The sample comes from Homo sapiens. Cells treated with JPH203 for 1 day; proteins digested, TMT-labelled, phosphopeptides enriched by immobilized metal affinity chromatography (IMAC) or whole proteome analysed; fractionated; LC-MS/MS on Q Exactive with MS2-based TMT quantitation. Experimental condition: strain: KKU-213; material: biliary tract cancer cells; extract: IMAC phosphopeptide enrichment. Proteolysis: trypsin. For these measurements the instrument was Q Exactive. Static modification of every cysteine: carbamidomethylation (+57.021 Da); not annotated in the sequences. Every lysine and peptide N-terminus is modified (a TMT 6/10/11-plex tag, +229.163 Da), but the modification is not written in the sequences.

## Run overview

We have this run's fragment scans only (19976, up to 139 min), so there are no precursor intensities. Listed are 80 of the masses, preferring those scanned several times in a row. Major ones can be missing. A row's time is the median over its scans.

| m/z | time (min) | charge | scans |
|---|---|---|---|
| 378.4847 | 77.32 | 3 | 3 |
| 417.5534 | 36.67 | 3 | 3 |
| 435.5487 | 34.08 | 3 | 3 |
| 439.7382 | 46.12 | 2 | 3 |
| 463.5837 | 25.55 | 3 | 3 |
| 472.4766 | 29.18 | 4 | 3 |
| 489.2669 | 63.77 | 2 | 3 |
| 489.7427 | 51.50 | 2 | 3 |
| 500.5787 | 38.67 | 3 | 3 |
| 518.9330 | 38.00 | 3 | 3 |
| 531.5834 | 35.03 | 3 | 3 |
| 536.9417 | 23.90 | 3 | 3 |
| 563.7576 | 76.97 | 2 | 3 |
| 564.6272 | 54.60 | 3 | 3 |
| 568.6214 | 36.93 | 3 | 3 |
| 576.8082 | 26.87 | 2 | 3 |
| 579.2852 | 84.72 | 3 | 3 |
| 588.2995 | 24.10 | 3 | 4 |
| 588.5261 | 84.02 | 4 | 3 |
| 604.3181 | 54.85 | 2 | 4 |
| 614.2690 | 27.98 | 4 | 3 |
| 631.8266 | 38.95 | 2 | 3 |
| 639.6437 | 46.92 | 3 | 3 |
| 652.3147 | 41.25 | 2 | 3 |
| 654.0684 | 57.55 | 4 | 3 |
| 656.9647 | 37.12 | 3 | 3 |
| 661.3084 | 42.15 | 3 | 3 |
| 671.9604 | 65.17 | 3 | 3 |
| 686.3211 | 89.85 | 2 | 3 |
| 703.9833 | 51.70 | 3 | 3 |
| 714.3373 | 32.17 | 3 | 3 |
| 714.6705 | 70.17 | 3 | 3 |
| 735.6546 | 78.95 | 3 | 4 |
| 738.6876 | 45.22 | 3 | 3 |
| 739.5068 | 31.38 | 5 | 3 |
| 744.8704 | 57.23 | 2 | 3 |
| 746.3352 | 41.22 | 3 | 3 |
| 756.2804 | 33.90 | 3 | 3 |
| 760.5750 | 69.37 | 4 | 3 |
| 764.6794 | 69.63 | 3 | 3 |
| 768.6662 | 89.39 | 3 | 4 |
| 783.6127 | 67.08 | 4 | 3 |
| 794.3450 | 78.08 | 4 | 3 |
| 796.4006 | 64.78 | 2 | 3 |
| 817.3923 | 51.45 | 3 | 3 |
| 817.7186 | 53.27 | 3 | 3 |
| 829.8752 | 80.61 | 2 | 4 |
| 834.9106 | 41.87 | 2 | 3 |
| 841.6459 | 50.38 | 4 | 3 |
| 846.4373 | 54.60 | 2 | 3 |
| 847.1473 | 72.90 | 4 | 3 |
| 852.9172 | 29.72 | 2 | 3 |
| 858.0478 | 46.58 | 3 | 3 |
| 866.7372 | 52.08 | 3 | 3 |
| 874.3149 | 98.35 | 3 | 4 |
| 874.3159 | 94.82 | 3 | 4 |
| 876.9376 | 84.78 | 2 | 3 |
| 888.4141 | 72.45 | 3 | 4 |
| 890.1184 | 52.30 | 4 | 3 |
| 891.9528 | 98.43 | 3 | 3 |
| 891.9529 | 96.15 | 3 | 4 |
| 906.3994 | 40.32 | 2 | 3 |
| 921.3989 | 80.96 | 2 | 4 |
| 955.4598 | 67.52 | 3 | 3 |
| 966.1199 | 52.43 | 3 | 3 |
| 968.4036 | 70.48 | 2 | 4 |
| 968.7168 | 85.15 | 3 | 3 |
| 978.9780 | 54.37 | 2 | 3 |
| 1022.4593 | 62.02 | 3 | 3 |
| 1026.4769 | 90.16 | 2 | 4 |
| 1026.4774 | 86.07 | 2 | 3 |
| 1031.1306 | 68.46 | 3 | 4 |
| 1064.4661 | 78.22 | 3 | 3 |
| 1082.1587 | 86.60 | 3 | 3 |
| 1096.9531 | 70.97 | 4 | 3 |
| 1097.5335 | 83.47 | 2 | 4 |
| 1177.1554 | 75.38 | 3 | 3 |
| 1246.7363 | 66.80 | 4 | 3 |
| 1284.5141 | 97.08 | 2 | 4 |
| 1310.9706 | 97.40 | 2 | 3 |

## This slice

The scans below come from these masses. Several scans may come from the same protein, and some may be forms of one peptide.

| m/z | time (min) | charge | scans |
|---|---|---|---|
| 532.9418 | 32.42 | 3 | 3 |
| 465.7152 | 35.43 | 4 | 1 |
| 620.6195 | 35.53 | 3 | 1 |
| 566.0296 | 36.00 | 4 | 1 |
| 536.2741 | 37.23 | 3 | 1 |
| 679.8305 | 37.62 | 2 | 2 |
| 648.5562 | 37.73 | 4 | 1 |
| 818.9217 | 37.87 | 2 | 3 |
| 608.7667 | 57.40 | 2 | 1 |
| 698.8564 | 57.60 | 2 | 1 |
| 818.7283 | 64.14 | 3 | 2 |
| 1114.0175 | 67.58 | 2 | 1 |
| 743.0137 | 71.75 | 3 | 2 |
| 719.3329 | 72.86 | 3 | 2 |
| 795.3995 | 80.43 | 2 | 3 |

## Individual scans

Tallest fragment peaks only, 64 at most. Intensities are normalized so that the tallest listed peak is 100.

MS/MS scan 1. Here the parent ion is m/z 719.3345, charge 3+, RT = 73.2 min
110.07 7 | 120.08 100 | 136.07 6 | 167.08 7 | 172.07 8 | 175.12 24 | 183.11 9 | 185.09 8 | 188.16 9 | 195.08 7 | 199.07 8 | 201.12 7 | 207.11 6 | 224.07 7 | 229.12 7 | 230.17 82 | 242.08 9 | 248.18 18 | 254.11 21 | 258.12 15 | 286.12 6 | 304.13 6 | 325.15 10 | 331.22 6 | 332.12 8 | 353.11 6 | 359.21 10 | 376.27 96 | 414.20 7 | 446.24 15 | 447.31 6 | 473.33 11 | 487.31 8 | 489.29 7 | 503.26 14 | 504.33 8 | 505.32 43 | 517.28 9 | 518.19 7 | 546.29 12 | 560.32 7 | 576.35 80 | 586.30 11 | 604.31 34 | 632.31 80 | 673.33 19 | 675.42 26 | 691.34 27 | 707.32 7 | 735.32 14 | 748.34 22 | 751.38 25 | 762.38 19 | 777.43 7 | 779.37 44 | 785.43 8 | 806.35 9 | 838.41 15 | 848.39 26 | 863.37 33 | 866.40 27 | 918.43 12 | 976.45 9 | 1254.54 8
Fragment ions: [(376.27, "y1"), (505.32, "y2"), (576.35, "y3"), (675.42, "y4"), (359.21, "b1"), (503.26, "b3"), (632.31, "b4"), (779.37, "b5"), (866.40, "b6"), (487.31, "y2-H2O"), (848.39, "b6-H2O"), (1254.54, "b10-H3PO4"), (331.22, "a1"), (604.31, "a4"), (751.38, "a5"), (838.41, "a6"), (201.12, "internal-EV-CO"), (229.12, "internal-EV"), (120.08, "Imm-F"), (230.17, "tag ion")]
Candidate sequences:
* EGSEFSFS(ph)DGEVAEK (0.95)
Source protein: Serine/threonine-protein kinase RIO2 (RIOK2, Q9BVS4)

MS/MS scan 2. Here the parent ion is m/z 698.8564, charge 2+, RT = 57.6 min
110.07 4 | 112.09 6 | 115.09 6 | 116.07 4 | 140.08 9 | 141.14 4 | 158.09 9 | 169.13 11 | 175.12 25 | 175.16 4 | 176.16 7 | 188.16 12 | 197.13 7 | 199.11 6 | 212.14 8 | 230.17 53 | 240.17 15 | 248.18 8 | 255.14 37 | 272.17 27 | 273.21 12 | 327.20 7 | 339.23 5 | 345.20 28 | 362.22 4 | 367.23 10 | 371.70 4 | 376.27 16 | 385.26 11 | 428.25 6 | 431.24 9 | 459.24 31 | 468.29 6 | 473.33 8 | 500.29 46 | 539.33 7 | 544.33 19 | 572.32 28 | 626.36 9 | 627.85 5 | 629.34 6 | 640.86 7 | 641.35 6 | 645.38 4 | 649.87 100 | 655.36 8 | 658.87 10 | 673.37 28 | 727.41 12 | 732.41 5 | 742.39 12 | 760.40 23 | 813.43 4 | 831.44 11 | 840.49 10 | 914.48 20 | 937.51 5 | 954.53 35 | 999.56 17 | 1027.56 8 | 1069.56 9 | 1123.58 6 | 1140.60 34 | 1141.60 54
Fragment ions: [(175.12, "y1"), (272.17, "y2"), (385.26, "y3"), (345.20, "b1"), (459.24, "b2"), (572.32, "b3"), (673.37, "b4"), (760.40, "b5"), (831.44, "b6"), (158.09, "y1-NH3"), (255.14, "y2-NH3"), (468.29, "y4-H3PO4"), (539.33, "y5-H3PO4"), (626.36, "y6-H3PO4"), (727.41, "y7-H3PO4"), (840.49, "y8-H3PO4"), (954.53, "y9-H3PO4"), (655.36, "b4-H2O"), (742.39, "b5-H2O"), (813.43, "b6-H2O"), (914.48, "b7-H3PO4"), (1027.56, "b8-H3PO4"), (431.24, "a2"), (544.33, "a3"), (645.38, "a4"), (732.41, "a5"), (649.87, "p-H3PO4^2"), (112.09, "Imm-R-NH3"), (230.17, "tag ion")]
Candidate sequences:
* DNLTSAT(ph)LPR (0.99)
Source protein: RelA-associated inhibitor (PPP1R13L, Q8WUF5)

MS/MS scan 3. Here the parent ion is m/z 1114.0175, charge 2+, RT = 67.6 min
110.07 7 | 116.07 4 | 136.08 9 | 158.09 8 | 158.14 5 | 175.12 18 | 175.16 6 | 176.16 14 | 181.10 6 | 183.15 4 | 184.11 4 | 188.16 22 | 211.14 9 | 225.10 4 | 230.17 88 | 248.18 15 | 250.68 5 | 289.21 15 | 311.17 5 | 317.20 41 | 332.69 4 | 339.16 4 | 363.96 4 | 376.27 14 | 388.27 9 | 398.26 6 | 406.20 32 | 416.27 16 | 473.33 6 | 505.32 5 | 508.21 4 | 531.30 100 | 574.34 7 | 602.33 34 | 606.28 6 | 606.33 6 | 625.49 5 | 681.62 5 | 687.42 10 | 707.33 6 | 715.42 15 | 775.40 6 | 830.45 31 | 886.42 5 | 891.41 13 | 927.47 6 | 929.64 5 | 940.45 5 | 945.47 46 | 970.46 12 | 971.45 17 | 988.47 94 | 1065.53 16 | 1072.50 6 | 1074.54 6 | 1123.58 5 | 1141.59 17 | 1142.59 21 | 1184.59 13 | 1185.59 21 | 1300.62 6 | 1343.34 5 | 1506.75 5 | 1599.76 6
Fragment ions: [(175.12, "y1"), (406.20, "y4"), (606.28, "y6"), (707.33, "y7"), (891.41, "y9"), (988.47, "y10"), (317.20, "b1"), (416.27, "b2"), (531.30, "b3"), (602.33, "b4"), (715.42, "b5"), (830.45, "b6"), (945.47, "b7"), (158.09, "y1-NH3"), (970.46, "y10-H2O"), (1184.59, "y12-H3PO4"), (398.26, "b2-H2O"), (927.47, "b7-H2O"), (1141.59, "b9-H3PO4"), (289.21, "a1"), (388.27, "a2"), (574.34, "a4"), (687.42, "a5"), (230.17, "tag ion"), (1142.59, "b9-H3PO4 13C")]
Candidate sequences:
* SVDALDDLT(ph)PPSTAESGSR (0.99)
Source protein: Lipolysis-stimulated lipoprotein receptor (LSR, Q86X29)

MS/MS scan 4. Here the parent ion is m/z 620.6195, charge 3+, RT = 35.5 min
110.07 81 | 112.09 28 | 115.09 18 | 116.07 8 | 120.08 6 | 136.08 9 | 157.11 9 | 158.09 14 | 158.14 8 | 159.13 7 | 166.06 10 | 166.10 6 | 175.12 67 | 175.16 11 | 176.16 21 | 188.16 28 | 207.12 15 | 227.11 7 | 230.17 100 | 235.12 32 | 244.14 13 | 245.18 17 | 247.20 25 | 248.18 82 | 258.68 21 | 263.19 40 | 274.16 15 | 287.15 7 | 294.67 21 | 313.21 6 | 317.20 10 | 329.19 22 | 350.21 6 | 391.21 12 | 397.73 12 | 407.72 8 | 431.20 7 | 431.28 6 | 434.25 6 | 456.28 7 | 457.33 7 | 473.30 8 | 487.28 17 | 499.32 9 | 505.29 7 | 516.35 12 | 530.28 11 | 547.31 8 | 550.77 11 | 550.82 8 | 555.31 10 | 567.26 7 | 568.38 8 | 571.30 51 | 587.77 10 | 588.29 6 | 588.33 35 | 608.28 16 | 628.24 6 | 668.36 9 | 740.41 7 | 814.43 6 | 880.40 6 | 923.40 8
Fragment ions: [(175.12, "y1"), (317.20, "b1"), (473.30, "b2"), (588.33, "b3"), (294.67, "b3^2"), (550.77, "b7^2"), (608.28, "b8^2"), (157.11, "y1-H2O"), (158.09, "y1-NH3"), (244.14, "y2-H3PO4"), (547.31, "y4-H3PO4"), (274.16, "y4-H3PO4^2"), (587.77, "y9-H3PO4^2"), (456.28, "b2-NH3"), (571.30, "b3-NH3"), (668.36, "b4-NH3"), (628.24, "internal-PHYDD"), (110.07, "Imm-H"), (112.09, "Imm-R-NH3"), (120.08, "Imm-F"), (136.08, "Imm-Y"), (230.17, "tag ion")]
Candidate sequences:
* SRDPHYDDFRS(ph)R (0.99)
Source protein: Lipolysis-stimulated lipoprotein receptor (LSR, Q86X29)

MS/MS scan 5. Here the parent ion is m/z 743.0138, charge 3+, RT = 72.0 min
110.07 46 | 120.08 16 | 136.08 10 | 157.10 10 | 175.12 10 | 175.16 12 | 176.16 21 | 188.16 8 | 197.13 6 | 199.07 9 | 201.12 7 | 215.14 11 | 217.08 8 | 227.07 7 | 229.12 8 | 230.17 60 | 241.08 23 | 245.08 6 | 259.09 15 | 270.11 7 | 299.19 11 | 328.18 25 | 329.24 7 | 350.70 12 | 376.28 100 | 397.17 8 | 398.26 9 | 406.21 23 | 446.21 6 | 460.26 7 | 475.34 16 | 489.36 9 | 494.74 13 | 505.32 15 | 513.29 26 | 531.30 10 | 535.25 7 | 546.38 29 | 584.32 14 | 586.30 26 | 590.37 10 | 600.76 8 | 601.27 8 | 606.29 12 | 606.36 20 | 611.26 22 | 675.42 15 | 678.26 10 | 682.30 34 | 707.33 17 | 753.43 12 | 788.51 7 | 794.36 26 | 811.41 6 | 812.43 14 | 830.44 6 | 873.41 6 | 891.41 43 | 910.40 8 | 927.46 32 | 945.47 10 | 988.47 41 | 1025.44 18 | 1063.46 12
Same neutral mass as scan 3, at another charge, but 4 min later. A modification may sit on another residue here, which would move the fragments between the two sites. Recurring here: scan 3's y1, y4, y6, y7, y9 and y10.
Fragment ions: [(175.12, "y1"), (406.21, "y4"), (535.25, "y5"), (606.29, "y6"), (707.33, "y7"), (794.36, "y8"), (891.41, "y9"), (446.21, "y9^2"), (988.47, "y10"), (494.74, "y10^2"), (397.17, "b1"), (611.26, "b3"), (682.30, "b4"), (1025.44, "b7"), (873.41, "y9-H2O"), (398.26, "b2-H3PO4"), (513.29, "b3-H3PO4"), (584.32, "b4-H3PO4"), (812.43, "b6-H3PO4"), (927.46, "b7-H3PO4"), (230.17, "tag ion")]
Candidate sequences:
* S(ph)VDALDDLTPPSTAESGSR (0.99)
Source protein: Lipolysis-stimulated lipoprotein receptor (LSR, Q86X29)

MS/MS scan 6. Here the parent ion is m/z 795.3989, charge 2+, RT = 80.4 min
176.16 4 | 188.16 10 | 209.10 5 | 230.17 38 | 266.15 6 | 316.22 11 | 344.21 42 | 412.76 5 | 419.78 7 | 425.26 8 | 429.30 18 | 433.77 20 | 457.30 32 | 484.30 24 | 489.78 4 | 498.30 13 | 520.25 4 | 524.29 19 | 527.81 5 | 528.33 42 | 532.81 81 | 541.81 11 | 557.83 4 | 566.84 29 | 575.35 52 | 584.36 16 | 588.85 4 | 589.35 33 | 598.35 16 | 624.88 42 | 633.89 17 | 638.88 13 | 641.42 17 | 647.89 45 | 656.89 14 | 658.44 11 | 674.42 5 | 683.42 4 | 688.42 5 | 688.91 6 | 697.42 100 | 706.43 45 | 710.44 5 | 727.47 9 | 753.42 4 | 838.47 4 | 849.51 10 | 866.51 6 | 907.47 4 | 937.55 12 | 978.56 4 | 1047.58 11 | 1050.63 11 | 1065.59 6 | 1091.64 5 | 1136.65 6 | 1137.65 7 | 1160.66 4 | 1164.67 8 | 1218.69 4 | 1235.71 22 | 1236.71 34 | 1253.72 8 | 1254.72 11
Fragment ions: [(344.21, "b1"), (457.30, "b2"), (528.33, "b3"), (641.42, "b4"), (710.44, "b5-H3PO4"), (433.77, "b6-H3PO4^2"), (498.30, "b7-H3PO4^2"), (316.22, "a1"), (429.30, "a2"), (230.17, "tag ion")]
Candidate sequences:
* NLALS(ph)RES(ph)LVV (0.99)
Source protein: Lipolysis-stimulated lipoprotein receptor (LSR, Q86X29)

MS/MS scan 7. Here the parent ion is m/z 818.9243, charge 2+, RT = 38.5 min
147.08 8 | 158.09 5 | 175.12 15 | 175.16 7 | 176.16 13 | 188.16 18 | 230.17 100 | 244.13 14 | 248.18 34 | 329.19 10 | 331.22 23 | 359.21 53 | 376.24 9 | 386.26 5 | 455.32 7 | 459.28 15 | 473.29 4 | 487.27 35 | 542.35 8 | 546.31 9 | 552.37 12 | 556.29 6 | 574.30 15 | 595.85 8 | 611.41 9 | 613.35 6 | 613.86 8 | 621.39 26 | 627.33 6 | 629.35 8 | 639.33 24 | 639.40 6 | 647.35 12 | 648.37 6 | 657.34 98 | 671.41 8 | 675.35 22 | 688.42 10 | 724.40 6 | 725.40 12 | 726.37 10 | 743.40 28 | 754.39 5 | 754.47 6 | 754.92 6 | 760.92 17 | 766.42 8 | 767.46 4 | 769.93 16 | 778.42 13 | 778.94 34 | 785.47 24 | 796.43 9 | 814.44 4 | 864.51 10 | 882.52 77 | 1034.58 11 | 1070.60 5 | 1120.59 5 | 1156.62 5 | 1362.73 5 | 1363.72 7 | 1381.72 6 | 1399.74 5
Fragment ions: [(147.08, "y1"), (244.13, "y2"), (688.42, "y4"), (785.47, "y5"), (882.52, "y6"), (359.21, "b1"), (487.27, "b2"), (574.30, "b3"), (767.46, "y5-H2O"), (864.51, "y6-H2O"), (556.29, "b3-H2O"), (657.34, "b4-H3PO4"), (754.39, "b5-H3PO4"), (648.37, "b8-H3PO4^2"), (331.22, "a1"), (459.28, "a2"), (546.31, "a3"), (769.93, "p-H3PO4^2"), (455.32, "internal-PK"), (542.35, "internal-PKS"), (552.37, "internal-PPK"), (639.40, "internal-PPKS"), (230.17, "tag ion")]
Candidate sequences:
* EQST(ph)PPKSPQ (0.90)
* EQSTPPKS(ph)PQ (0.05)
Source protein: La-related protein 4B (LARP4B, Q92615)

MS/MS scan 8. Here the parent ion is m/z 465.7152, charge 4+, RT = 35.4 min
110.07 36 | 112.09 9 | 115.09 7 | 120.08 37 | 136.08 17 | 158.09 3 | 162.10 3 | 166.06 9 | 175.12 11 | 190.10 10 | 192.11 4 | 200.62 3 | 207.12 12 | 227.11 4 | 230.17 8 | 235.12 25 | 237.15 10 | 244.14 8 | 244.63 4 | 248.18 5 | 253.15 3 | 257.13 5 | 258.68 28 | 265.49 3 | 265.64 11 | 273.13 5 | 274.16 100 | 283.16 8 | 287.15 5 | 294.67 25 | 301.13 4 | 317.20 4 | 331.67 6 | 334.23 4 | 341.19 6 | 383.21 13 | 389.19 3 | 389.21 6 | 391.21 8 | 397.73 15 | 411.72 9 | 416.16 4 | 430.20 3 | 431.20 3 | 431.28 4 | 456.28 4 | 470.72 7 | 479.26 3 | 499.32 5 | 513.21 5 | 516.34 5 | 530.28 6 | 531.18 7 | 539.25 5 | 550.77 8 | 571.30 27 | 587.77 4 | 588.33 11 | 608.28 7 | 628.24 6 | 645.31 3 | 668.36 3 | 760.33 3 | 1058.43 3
Same neutral mass as scan 4, in a different charge state and at about the same time. The peaks in common include that scan's b1, b3, b3^2, b7^2, b8^2 and y1.
Fragment ions: [(175.12, "y1"), (317.20, "b1"), (237.15, "b2^2"), (588.33, "b3"), (294.67, "b3^2"), (411.72, "b5^2"), (550.77, "b7^2"), (608.28, "b8^2"), (158.09, "y1-NH3"), (244.14, "y2-H3PO4"), (200.62, "y3-H3PO4^2"), (274.16, "y4-H3PO4^2"), (331.67, "y5-H3PO4^2"), (389.19, "y6-H3PO4^2"), (470.72, "y7-H3PO4^2"), (539.25, "y8-H3PO4^2"), (587.77, "y9-H3PO4^2"), (456.28, "b2-NH3"), (571.30, "b3-NH3"), (668.36, "b4-NH3"), (207.12, "internal-PH-CO"), (235.12, "internal-PH"), (273.13, "internal-HY-CO"), (301.13, "internal-HY"), (416.16, "internal-HYD"), (513.21, "internal-DPHY"), (531.18, "internal-HYDD"), (628.24, "internal-PHYDD"), (110.07, "Imm-H"), (112.09, "Imm-R-NH3"), (120.08, "Imm-F"), (136.08, "Imm-Y"), (230.17, "tag ion")]
Candidate sequences:
* SRDPHYDDFRS(ph)R (0.99)
Source protein: Lipolysis-stimulated lipoprotein receptor (LSR, Q86X29)

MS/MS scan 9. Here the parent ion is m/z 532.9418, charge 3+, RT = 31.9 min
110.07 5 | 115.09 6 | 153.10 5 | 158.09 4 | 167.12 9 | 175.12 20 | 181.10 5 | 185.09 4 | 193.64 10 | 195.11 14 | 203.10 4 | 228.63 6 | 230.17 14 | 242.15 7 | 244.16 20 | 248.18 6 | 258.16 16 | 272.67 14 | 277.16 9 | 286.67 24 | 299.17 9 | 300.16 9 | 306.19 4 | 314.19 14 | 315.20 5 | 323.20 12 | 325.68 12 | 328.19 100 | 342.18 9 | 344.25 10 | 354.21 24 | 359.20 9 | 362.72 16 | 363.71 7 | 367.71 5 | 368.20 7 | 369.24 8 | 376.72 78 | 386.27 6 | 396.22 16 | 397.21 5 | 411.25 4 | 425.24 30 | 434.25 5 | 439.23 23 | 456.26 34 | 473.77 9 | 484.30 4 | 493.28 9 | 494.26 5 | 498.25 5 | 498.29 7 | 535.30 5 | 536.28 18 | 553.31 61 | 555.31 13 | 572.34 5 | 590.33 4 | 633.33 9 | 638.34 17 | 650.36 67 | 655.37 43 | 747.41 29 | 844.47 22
Fragment ions: [(175.12, "y1"), (359.20, "y3"), (456.26, "y4"), (228.63, "y4^2"), (553.31, "y5"), (277.16, "y5^2"), (650.36, "y6"), (325.68, "y6^2"), (747.41, "y7"), (844.47, "y8"), (386.27, "b1"), (193.64, "b1^2"), (258.16, "b2^2"), (572.34, "b3"), (286.67, "b3^2"), (158.09, "y1-NH3"), (342.18, "y3-NH3"), (439.23, "y4-NH3"), (535.30, "y5-H2O"), (536.28, "y5-NH3"), (633.33, "y6-NH3"), (498.29, "b2-NH3"), (555.31, "b3-NH3"), (655.37, "b4-H3PO4"), (328.19, "b4-H3PO4^2"), (376.72, "b5-H3PO4^2"), (425.24, "b6-H3PO4^2"), (473.77, "b7-H3PO4^2"), (167.12, "internal-PP-CO"), (185.09, "internal-PS"), (195.11, "internal-PP"), (230.17, "tag ion")]
Candidate sequences:
* REGT(ph)PPPPPPSR (0.99)
Source protein: Nuclear receptor corepressor 2 (NCOR2, Q9Y618)

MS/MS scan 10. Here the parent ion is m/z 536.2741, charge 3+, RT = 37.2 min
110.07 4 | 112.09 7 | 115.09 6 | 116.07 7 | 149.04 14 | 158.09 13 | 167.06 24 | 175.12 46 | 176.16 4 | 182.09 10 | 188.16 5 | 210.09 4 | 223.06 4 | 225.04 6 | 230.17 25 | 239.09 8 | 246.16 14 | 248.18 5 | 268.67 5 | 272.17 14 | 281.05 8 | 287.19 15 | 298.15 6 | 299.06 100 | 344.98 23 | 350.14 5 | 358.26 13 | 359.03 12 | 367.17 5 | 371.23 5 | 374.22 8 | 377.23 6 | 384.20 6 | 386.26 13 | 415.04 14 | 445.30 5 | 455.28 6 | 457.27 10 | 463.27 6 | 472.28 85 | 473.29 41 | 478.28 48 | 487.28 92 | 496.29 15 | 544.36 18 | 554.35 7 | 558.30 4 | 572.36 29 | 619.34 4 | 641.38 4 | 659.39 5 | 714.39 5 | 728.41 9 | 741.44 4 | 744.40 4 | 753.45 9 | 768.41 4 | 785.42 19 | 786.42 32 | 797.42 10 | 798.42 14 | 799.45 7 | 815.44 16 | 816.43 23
Fragment ions: [(175.12, "y1"), (272.17, "y2"), (287.19, "b1"), (374.22, "b2"), (158.09, "y1-NH3"), (619.34, "b10-H3PO4^2"), (112.09, "Imm-R-NH3"), (230.17, "tag ion")]
Candidate sequences:
* GSPVTTREPT(ph)PR (0.70)
* GSPVT(ph)TREPTPR (0.05)
* GSPVTT(ph)REPTPR (0.05)
* GSVPTTREPT(ph)PR (0.05)
Source protein: Nuclear receptor corepressor 2 (NCOR2, Q9Y618)

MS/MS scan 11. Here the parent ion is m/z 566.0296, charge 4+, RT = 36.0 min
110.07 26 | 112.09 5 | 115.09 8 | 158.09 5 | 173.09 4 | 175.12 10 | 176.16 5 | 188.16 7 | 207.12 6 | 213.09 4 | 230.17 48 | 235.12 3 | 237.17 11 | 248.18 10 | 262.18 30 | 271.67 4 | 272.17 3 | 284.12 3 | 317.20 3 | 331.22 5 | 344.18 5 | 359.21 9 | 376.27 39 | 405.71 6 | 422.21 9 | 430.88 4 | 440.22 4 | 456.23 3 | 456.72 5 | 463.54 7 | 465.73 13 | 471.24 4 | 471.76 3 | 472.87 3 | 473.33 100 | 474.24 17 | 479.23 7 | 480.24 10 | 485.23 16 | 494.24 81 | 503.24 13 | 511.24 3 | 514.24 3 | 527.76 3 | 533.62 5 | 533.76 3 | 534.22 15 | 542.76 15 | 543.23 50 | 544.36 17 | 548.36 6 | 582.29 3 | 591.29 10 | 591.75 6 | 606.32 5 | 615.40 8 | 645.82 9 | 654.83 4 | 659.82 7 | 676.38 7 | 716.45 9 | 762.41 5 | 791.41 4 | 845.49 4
Fragment ions: [(376.27, "y1"), (473.33, "y2"), (237.17, "y2^2"), (544.36, "y3"), (615.40, "y4"), (716.45, "y5"), (845.49, "y6"), (359.21, "b1"), (474.24, "b2"), (344.18, "b4^2"), (543.23, "b8^2"), (591.75, "b9^2"), (472.87, "b11^3"), (456.23, "b2-H2O"), (422.21, "b6-H3PO4^2"), (465.73, "b7-H3PO4^2"), (494.24, "b8-H3PO4^2"), (534.22, "b8-H2O^2"), (542.76, "b9-H3PO4^2"), (591.29, "b10-H3PO4^2"), (659.82, "b11-H3PO4^2"), (331.22, "a1"), (173.09, "internal-TA"), (207.12, "internal-PH-CO"), (235.12, "internal-PH"), (110.07, "Imm-H"), (112.09, "Imm-R-NH3"), (230.17, "tag ion")]
Candidate sequences:
* EDGRSS(ph)SGPPHETAAPK (0.50)
* EDGRS(ph)SSGPPHETAAPK (0.35)
* EDGRSSS(ph)GPPHETAAPK (0.10)
Source protein: Nuclear receptor corepressor 2 (NCOR2, Q9Y618)

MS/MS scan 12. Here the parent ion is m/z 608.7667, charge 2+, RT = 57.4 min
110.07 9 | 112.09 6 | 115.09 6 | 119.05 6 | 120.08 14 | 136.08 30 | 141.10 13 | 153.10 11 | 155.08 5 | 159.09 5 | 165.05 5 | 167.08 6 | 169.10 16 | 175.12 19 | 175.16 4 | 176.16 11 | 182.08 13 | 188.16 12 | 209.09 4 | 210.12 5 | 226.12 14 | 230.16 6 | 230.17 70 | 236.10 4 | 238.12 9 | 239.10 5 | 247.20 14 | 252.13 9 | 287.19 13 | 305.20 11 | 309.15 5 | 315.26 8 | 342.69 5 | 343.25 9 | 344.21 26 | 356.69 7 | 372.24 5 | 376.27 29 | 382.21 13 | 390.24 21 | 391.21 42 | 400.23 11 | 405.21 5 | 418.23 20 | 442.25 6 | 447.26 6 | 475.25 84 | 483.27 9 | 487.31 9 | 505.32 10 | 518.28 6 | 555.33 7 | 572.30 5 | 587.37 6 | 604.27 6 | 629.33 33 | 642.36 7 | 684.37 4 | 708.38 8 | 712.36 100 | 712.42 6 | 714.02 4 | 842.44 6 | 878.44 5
Fragment ions: [(182.08, "y1"), (239.10, "y2"), (287.19, "b1"), (418.23, "b2"), (475.25, "b3"), (572.30, "b4"), (629.33, "b5"), (712.36, "b6-H3PO4"), (390.24, "a2"), (447.26, "a3"), (226.12, "internal-PAG"), (136.08, "Imm-Y"), (230.17, "tag ion")]
Candidate sequences:
* GMGPGT(ph)PAGY (0.99)
Source protein: Splicing factor, proline- and glutamine-rich (SFPQ, P23246)

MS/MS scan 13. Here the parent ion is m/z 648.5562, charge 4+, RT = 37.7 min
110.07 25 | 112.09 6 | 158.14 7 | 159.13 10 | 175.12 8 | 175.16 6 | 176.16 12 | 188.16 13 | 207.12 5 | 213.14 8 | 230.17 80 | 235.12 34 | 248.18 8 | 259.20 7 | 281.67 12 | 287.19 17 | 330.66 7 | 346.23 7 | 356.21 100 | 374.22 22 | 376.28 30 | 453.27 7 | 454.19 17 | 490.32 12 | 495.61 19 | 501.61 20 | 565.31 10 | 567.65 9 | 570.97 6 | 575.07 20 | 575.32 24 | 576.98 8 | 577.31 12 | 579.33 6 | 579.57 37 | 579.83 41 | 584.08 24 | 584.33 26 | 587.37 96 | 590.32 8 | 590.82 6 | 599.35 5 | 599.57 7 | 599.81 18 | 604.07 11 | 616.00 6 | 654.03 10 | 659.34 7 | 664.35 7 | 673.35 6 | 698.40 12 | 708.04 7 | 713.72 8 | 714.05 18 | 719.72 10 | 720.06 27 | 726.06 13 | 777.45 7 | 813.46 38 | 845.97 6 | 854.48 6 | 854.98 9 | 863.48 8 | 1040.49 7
Fragment ions: [(376.28, "y1"), (490.32, "y2"), (587.37, "y3"), (813.46, "y5"), (287.19, "b1"), (454.19, "b2"), (698.40, "y4-H2O"), (356.21, "b2-H3PO4"), (453.27, "b3-H3PO4"), (590.32, "b4-H3PO4"), (259.20, "a1"), (110.07, "Imm-H"), (112.09, "Imm-R-NH3"), (230.17, "tag ion")]
Candidate sequences:
* GS(ph)PHS(ph)EGGKRS(ph)PEPNK (0.98)
Source protein: Nuclear receptor corepressor 2 (NCOR2, Q9Y618)

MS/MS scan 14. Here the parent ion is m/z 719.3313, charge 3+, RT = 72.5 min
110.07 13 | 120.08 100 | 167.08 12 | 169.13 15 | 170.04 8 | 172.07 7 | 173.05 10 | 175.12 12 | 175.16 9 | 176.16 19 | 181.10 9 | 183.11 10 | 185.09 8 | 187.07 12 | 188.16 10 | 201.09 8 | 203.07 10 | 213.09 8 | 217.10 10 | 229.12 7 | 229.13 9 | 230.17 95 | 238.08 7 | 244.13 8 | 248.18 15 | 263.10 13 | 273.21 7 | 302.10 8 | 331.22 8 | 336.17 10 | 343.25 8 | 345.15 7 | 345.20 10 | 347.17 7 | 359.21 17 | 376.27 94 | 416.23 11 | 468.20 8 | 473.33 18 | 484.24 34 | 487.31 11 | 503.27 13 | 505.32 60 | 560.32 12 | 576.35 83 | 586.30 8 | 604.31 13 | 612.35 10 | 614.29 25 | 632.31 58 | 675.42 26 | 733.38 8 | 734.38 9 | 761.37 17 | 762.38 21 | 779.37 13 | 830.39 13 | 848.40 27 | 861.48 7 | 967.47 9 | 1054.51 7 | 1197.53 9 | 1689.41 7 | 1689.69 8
Same precursor as scan 1. A modification may sit on another residue here, which would move the fragments between the two sites. Shared peaks include scan 1's b1, b3, b4, b5, y1, y2, y3 and y4.
Fragment ions: [(376.27, "y1"), (505.32, "y2"), (576.35, "y3"), (675.42, "y4"), (861.48, "y6"), (359.21, "b1"), (416.23, "b2"), (503.27, "b3"), (632.31, "b4"), (779.37, "b5"), (487.31, "y2-H2O"), (614.29, "b4-H2O"), (761.37, "b5-H2O"), (848.40, "b6-H3PO4"), (1197.53, "b9-H3PO4"), (331.22, "a1"), (604.31, "a4"), (173.05, "internal-DG"), (187.07, "internal-GE"), (201.09, "internal-AE"), (203.07, "internal-SD"), (229.12, "internal-EV"), (302.10, "internal-DGE"), (120.08, "Imm-F"), (230.17, "tag ion")]
Candidate sequences:
* EGSEFS(ph)FSDGEVAEK (0.60)
* EGSEFSFS(ph)DGEVAEK (0.35)
Source protein: Serine/threonine-protein kinase RIO2 (RIOK2, Q9BVS4)

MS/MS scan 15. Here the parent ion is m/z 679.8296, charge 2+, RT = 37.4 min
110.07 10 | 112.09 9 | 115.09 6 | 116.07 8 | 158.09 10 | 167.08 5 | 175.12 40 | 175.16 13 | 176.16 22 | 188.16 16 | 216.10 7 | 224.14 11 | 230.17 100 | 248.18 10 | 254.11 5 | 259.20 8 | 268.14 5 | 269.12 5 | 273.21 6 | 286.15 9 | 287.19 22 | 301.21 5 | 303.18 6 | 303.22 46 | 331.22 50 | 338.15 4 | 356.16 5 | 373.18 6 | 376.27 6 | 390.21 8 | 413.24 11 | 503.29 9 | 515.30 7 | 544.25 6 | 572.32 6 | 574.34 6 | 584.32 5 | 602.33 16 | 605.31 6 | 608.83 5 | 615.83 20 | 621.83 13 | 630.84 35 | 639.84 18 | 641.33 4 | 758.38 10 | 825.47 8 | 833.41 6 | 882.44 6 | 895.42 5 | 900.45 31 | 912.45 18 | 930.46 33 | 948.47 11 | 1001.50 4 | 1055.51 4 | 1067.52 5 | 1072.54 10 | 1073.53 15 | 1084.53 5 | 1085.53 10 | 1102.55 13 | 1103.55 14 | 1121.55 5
Fragment ions: [(175.12, "y1"), (303.18, "y2"), (390.21, "y3"), (503.29, "y4"), (331.22, "b1"), (515.30, "b3"), (602.33, "b4"), (158.09, "y1-NH3"), (286.15, "y2-NH3"), (373.18, "y3-NH3"), (572.32, "y5-H3PO4"), (833.41, "y8-H3PO4"), (930.46, "y9-H3PO4"), (584.32, "b4-H2O"), (758.38, "b6-H3PO4"), (303.22, "a1"), (574.34, "a4"), (630.84, "p-H3PO4^2"), (112.09, "Imm-R-NH3"), (230.17, "tag ion")]
Candidate sequences:
* TPSSSS(ph)LSQR (0.90)
* TPSSS(ph)SLSQR (0.05)
Source protein: Rac GTPase-activating protein 1 (RACGAP1, Q9H0H5)

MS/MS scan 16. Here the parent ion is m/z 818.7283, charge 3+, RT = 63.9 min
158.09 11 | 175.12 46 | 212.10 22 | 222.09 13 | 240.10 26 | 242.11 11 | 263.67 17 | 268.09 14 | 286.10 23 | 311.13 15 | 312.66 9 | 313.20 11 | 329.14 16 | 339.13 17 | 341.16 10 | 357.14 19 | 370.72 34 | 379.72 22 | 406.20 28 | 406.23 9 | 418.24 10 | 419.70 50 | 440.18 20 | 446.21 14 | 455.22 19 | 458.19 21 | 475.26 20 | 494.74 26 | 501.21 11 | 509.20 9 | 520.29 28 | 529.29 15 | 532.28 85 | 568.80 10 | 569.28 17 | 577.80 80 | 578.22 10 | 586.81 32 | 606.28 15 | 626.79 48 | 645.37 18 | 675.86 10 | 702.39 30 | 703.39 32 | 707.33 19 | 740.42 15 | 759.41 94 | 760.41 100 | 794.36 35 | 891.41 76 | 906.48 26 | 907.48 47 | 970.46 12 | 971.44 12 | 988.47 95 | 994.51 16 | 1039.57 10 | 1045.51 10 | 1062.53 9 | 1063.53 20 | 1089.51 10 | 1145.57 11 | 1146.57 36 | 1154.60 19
Relative to scan 3, this peptide measures about 227.14 Da heavier. Recurring here: scan 3's y1, y4, y6, y7, y9 and y10.
Fragment ions: [(175.12, "y1"), (406.20, "y4"), (606.28, "y6"), (707.33, "y7"), (794.36, "y8"), (891.41, "y9"), (446.21, "y9^2"), (988.47, "y10"), (494.74, "y10^2"), (1089.51, "y11"), (312.66, "b3^2"), (419.70, "b5^2"), (455.22, "b6^2"), (569.28, "b8^2"), (626.79, "b9^2"), (158.09, "y1-NH3"), (970.46, "y10-H2O"), (971.44, "y10-NH3"), (263.67, "b3-H3PO4^2"), (313.20, "b4-H3PO4^2"), (740.42, "b5-H3PO4"), (370.72, "b5-H3PO4^2"), (406.23, "b6-H3PO4^2"), (1039.57, "b8-H3PO4"), (520.29, "b8-H3PO4^2"), (1154.60, "b9-H3PO4"), (577.80, "b9-H3PO4^2")]
Candidate sequences:
* ARS(ph)VDALDDLTPPSTAESGSR (0.99)
Source protein: Lipolysis-stimulated lipoprotein receptor (LSR, Q86X29)

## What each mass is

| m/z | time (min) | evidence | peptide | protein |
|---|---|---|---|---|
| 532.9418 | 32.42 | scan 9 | REGT(ph)PPPPPPSR | NCOR2 |
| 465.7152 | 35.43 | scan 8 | SRDPHYDDFRS(ph)R | LSR |
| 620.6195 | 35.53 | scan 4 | SRDPHYDDFRS(ph)R | LSR |
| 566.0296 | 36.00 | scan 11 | EDGRSS(ph)SGPPHETAAPK (site uncertain) | NCOR2 |
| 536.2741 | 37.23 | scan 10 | GSPVTTREPT(ph)PR (site uncertain) | NCOR2 |
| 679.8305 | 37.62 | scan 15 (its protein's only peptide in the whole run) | TPSSSS(ph)LSQR (site uncertain) | RACGAP1 (rests on one peptide) |
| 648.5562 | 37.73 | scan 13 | GS(ph)PHS(ph)EGGKRS(ph)PEPNK | NCOR2 |
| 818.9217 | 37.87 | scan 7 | EQST(ph)PPKSPQ (site uncertain) | LARP4B |
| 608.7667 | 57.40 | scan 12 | GMGPGT(ph)PAGY | SFPQ |
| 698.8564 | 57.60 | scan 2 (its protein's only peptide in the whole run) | DNLTSAT(ph)LPR | PPP1R13L (rests on one peptide) |
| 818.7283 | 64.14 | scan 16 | ARS(ph)VDALDDLTPPSTAESGSR | LSR |
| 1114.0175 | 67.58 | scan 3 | SVDALDDLT(ph)PPSTAESGSR | LSR |
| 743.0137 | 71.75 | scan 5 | S(ph)VDALDDLTPPSTAESGSR | LSR |
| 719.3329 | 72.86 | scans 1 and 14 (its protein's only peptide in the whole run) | EGSEFSFS(ph)DGEVAEK | RIOK2 (rests on one peptide) |
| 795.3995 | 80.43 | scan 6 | NLALS(ph)RES(ph)LVV | LSR |

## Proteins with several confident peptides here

- Scans 3, 4, 5, 6, 8 and 16: 4 peptides of Lipolysis-stimulated lipoprotein receptor (LSR, Q86X29). These scans cover residues 491-511, 546-557 and 639-649 of its 649 residues.
- Scans 9, 10, 11 and 13: 4 peptides of Nuclear receptor corepressor 2 (NCOR2, Q9Y618). These scans cover residues 1292-1308, 1380-1391, 1557-1568 and 2193-2208 of its 2514 residues.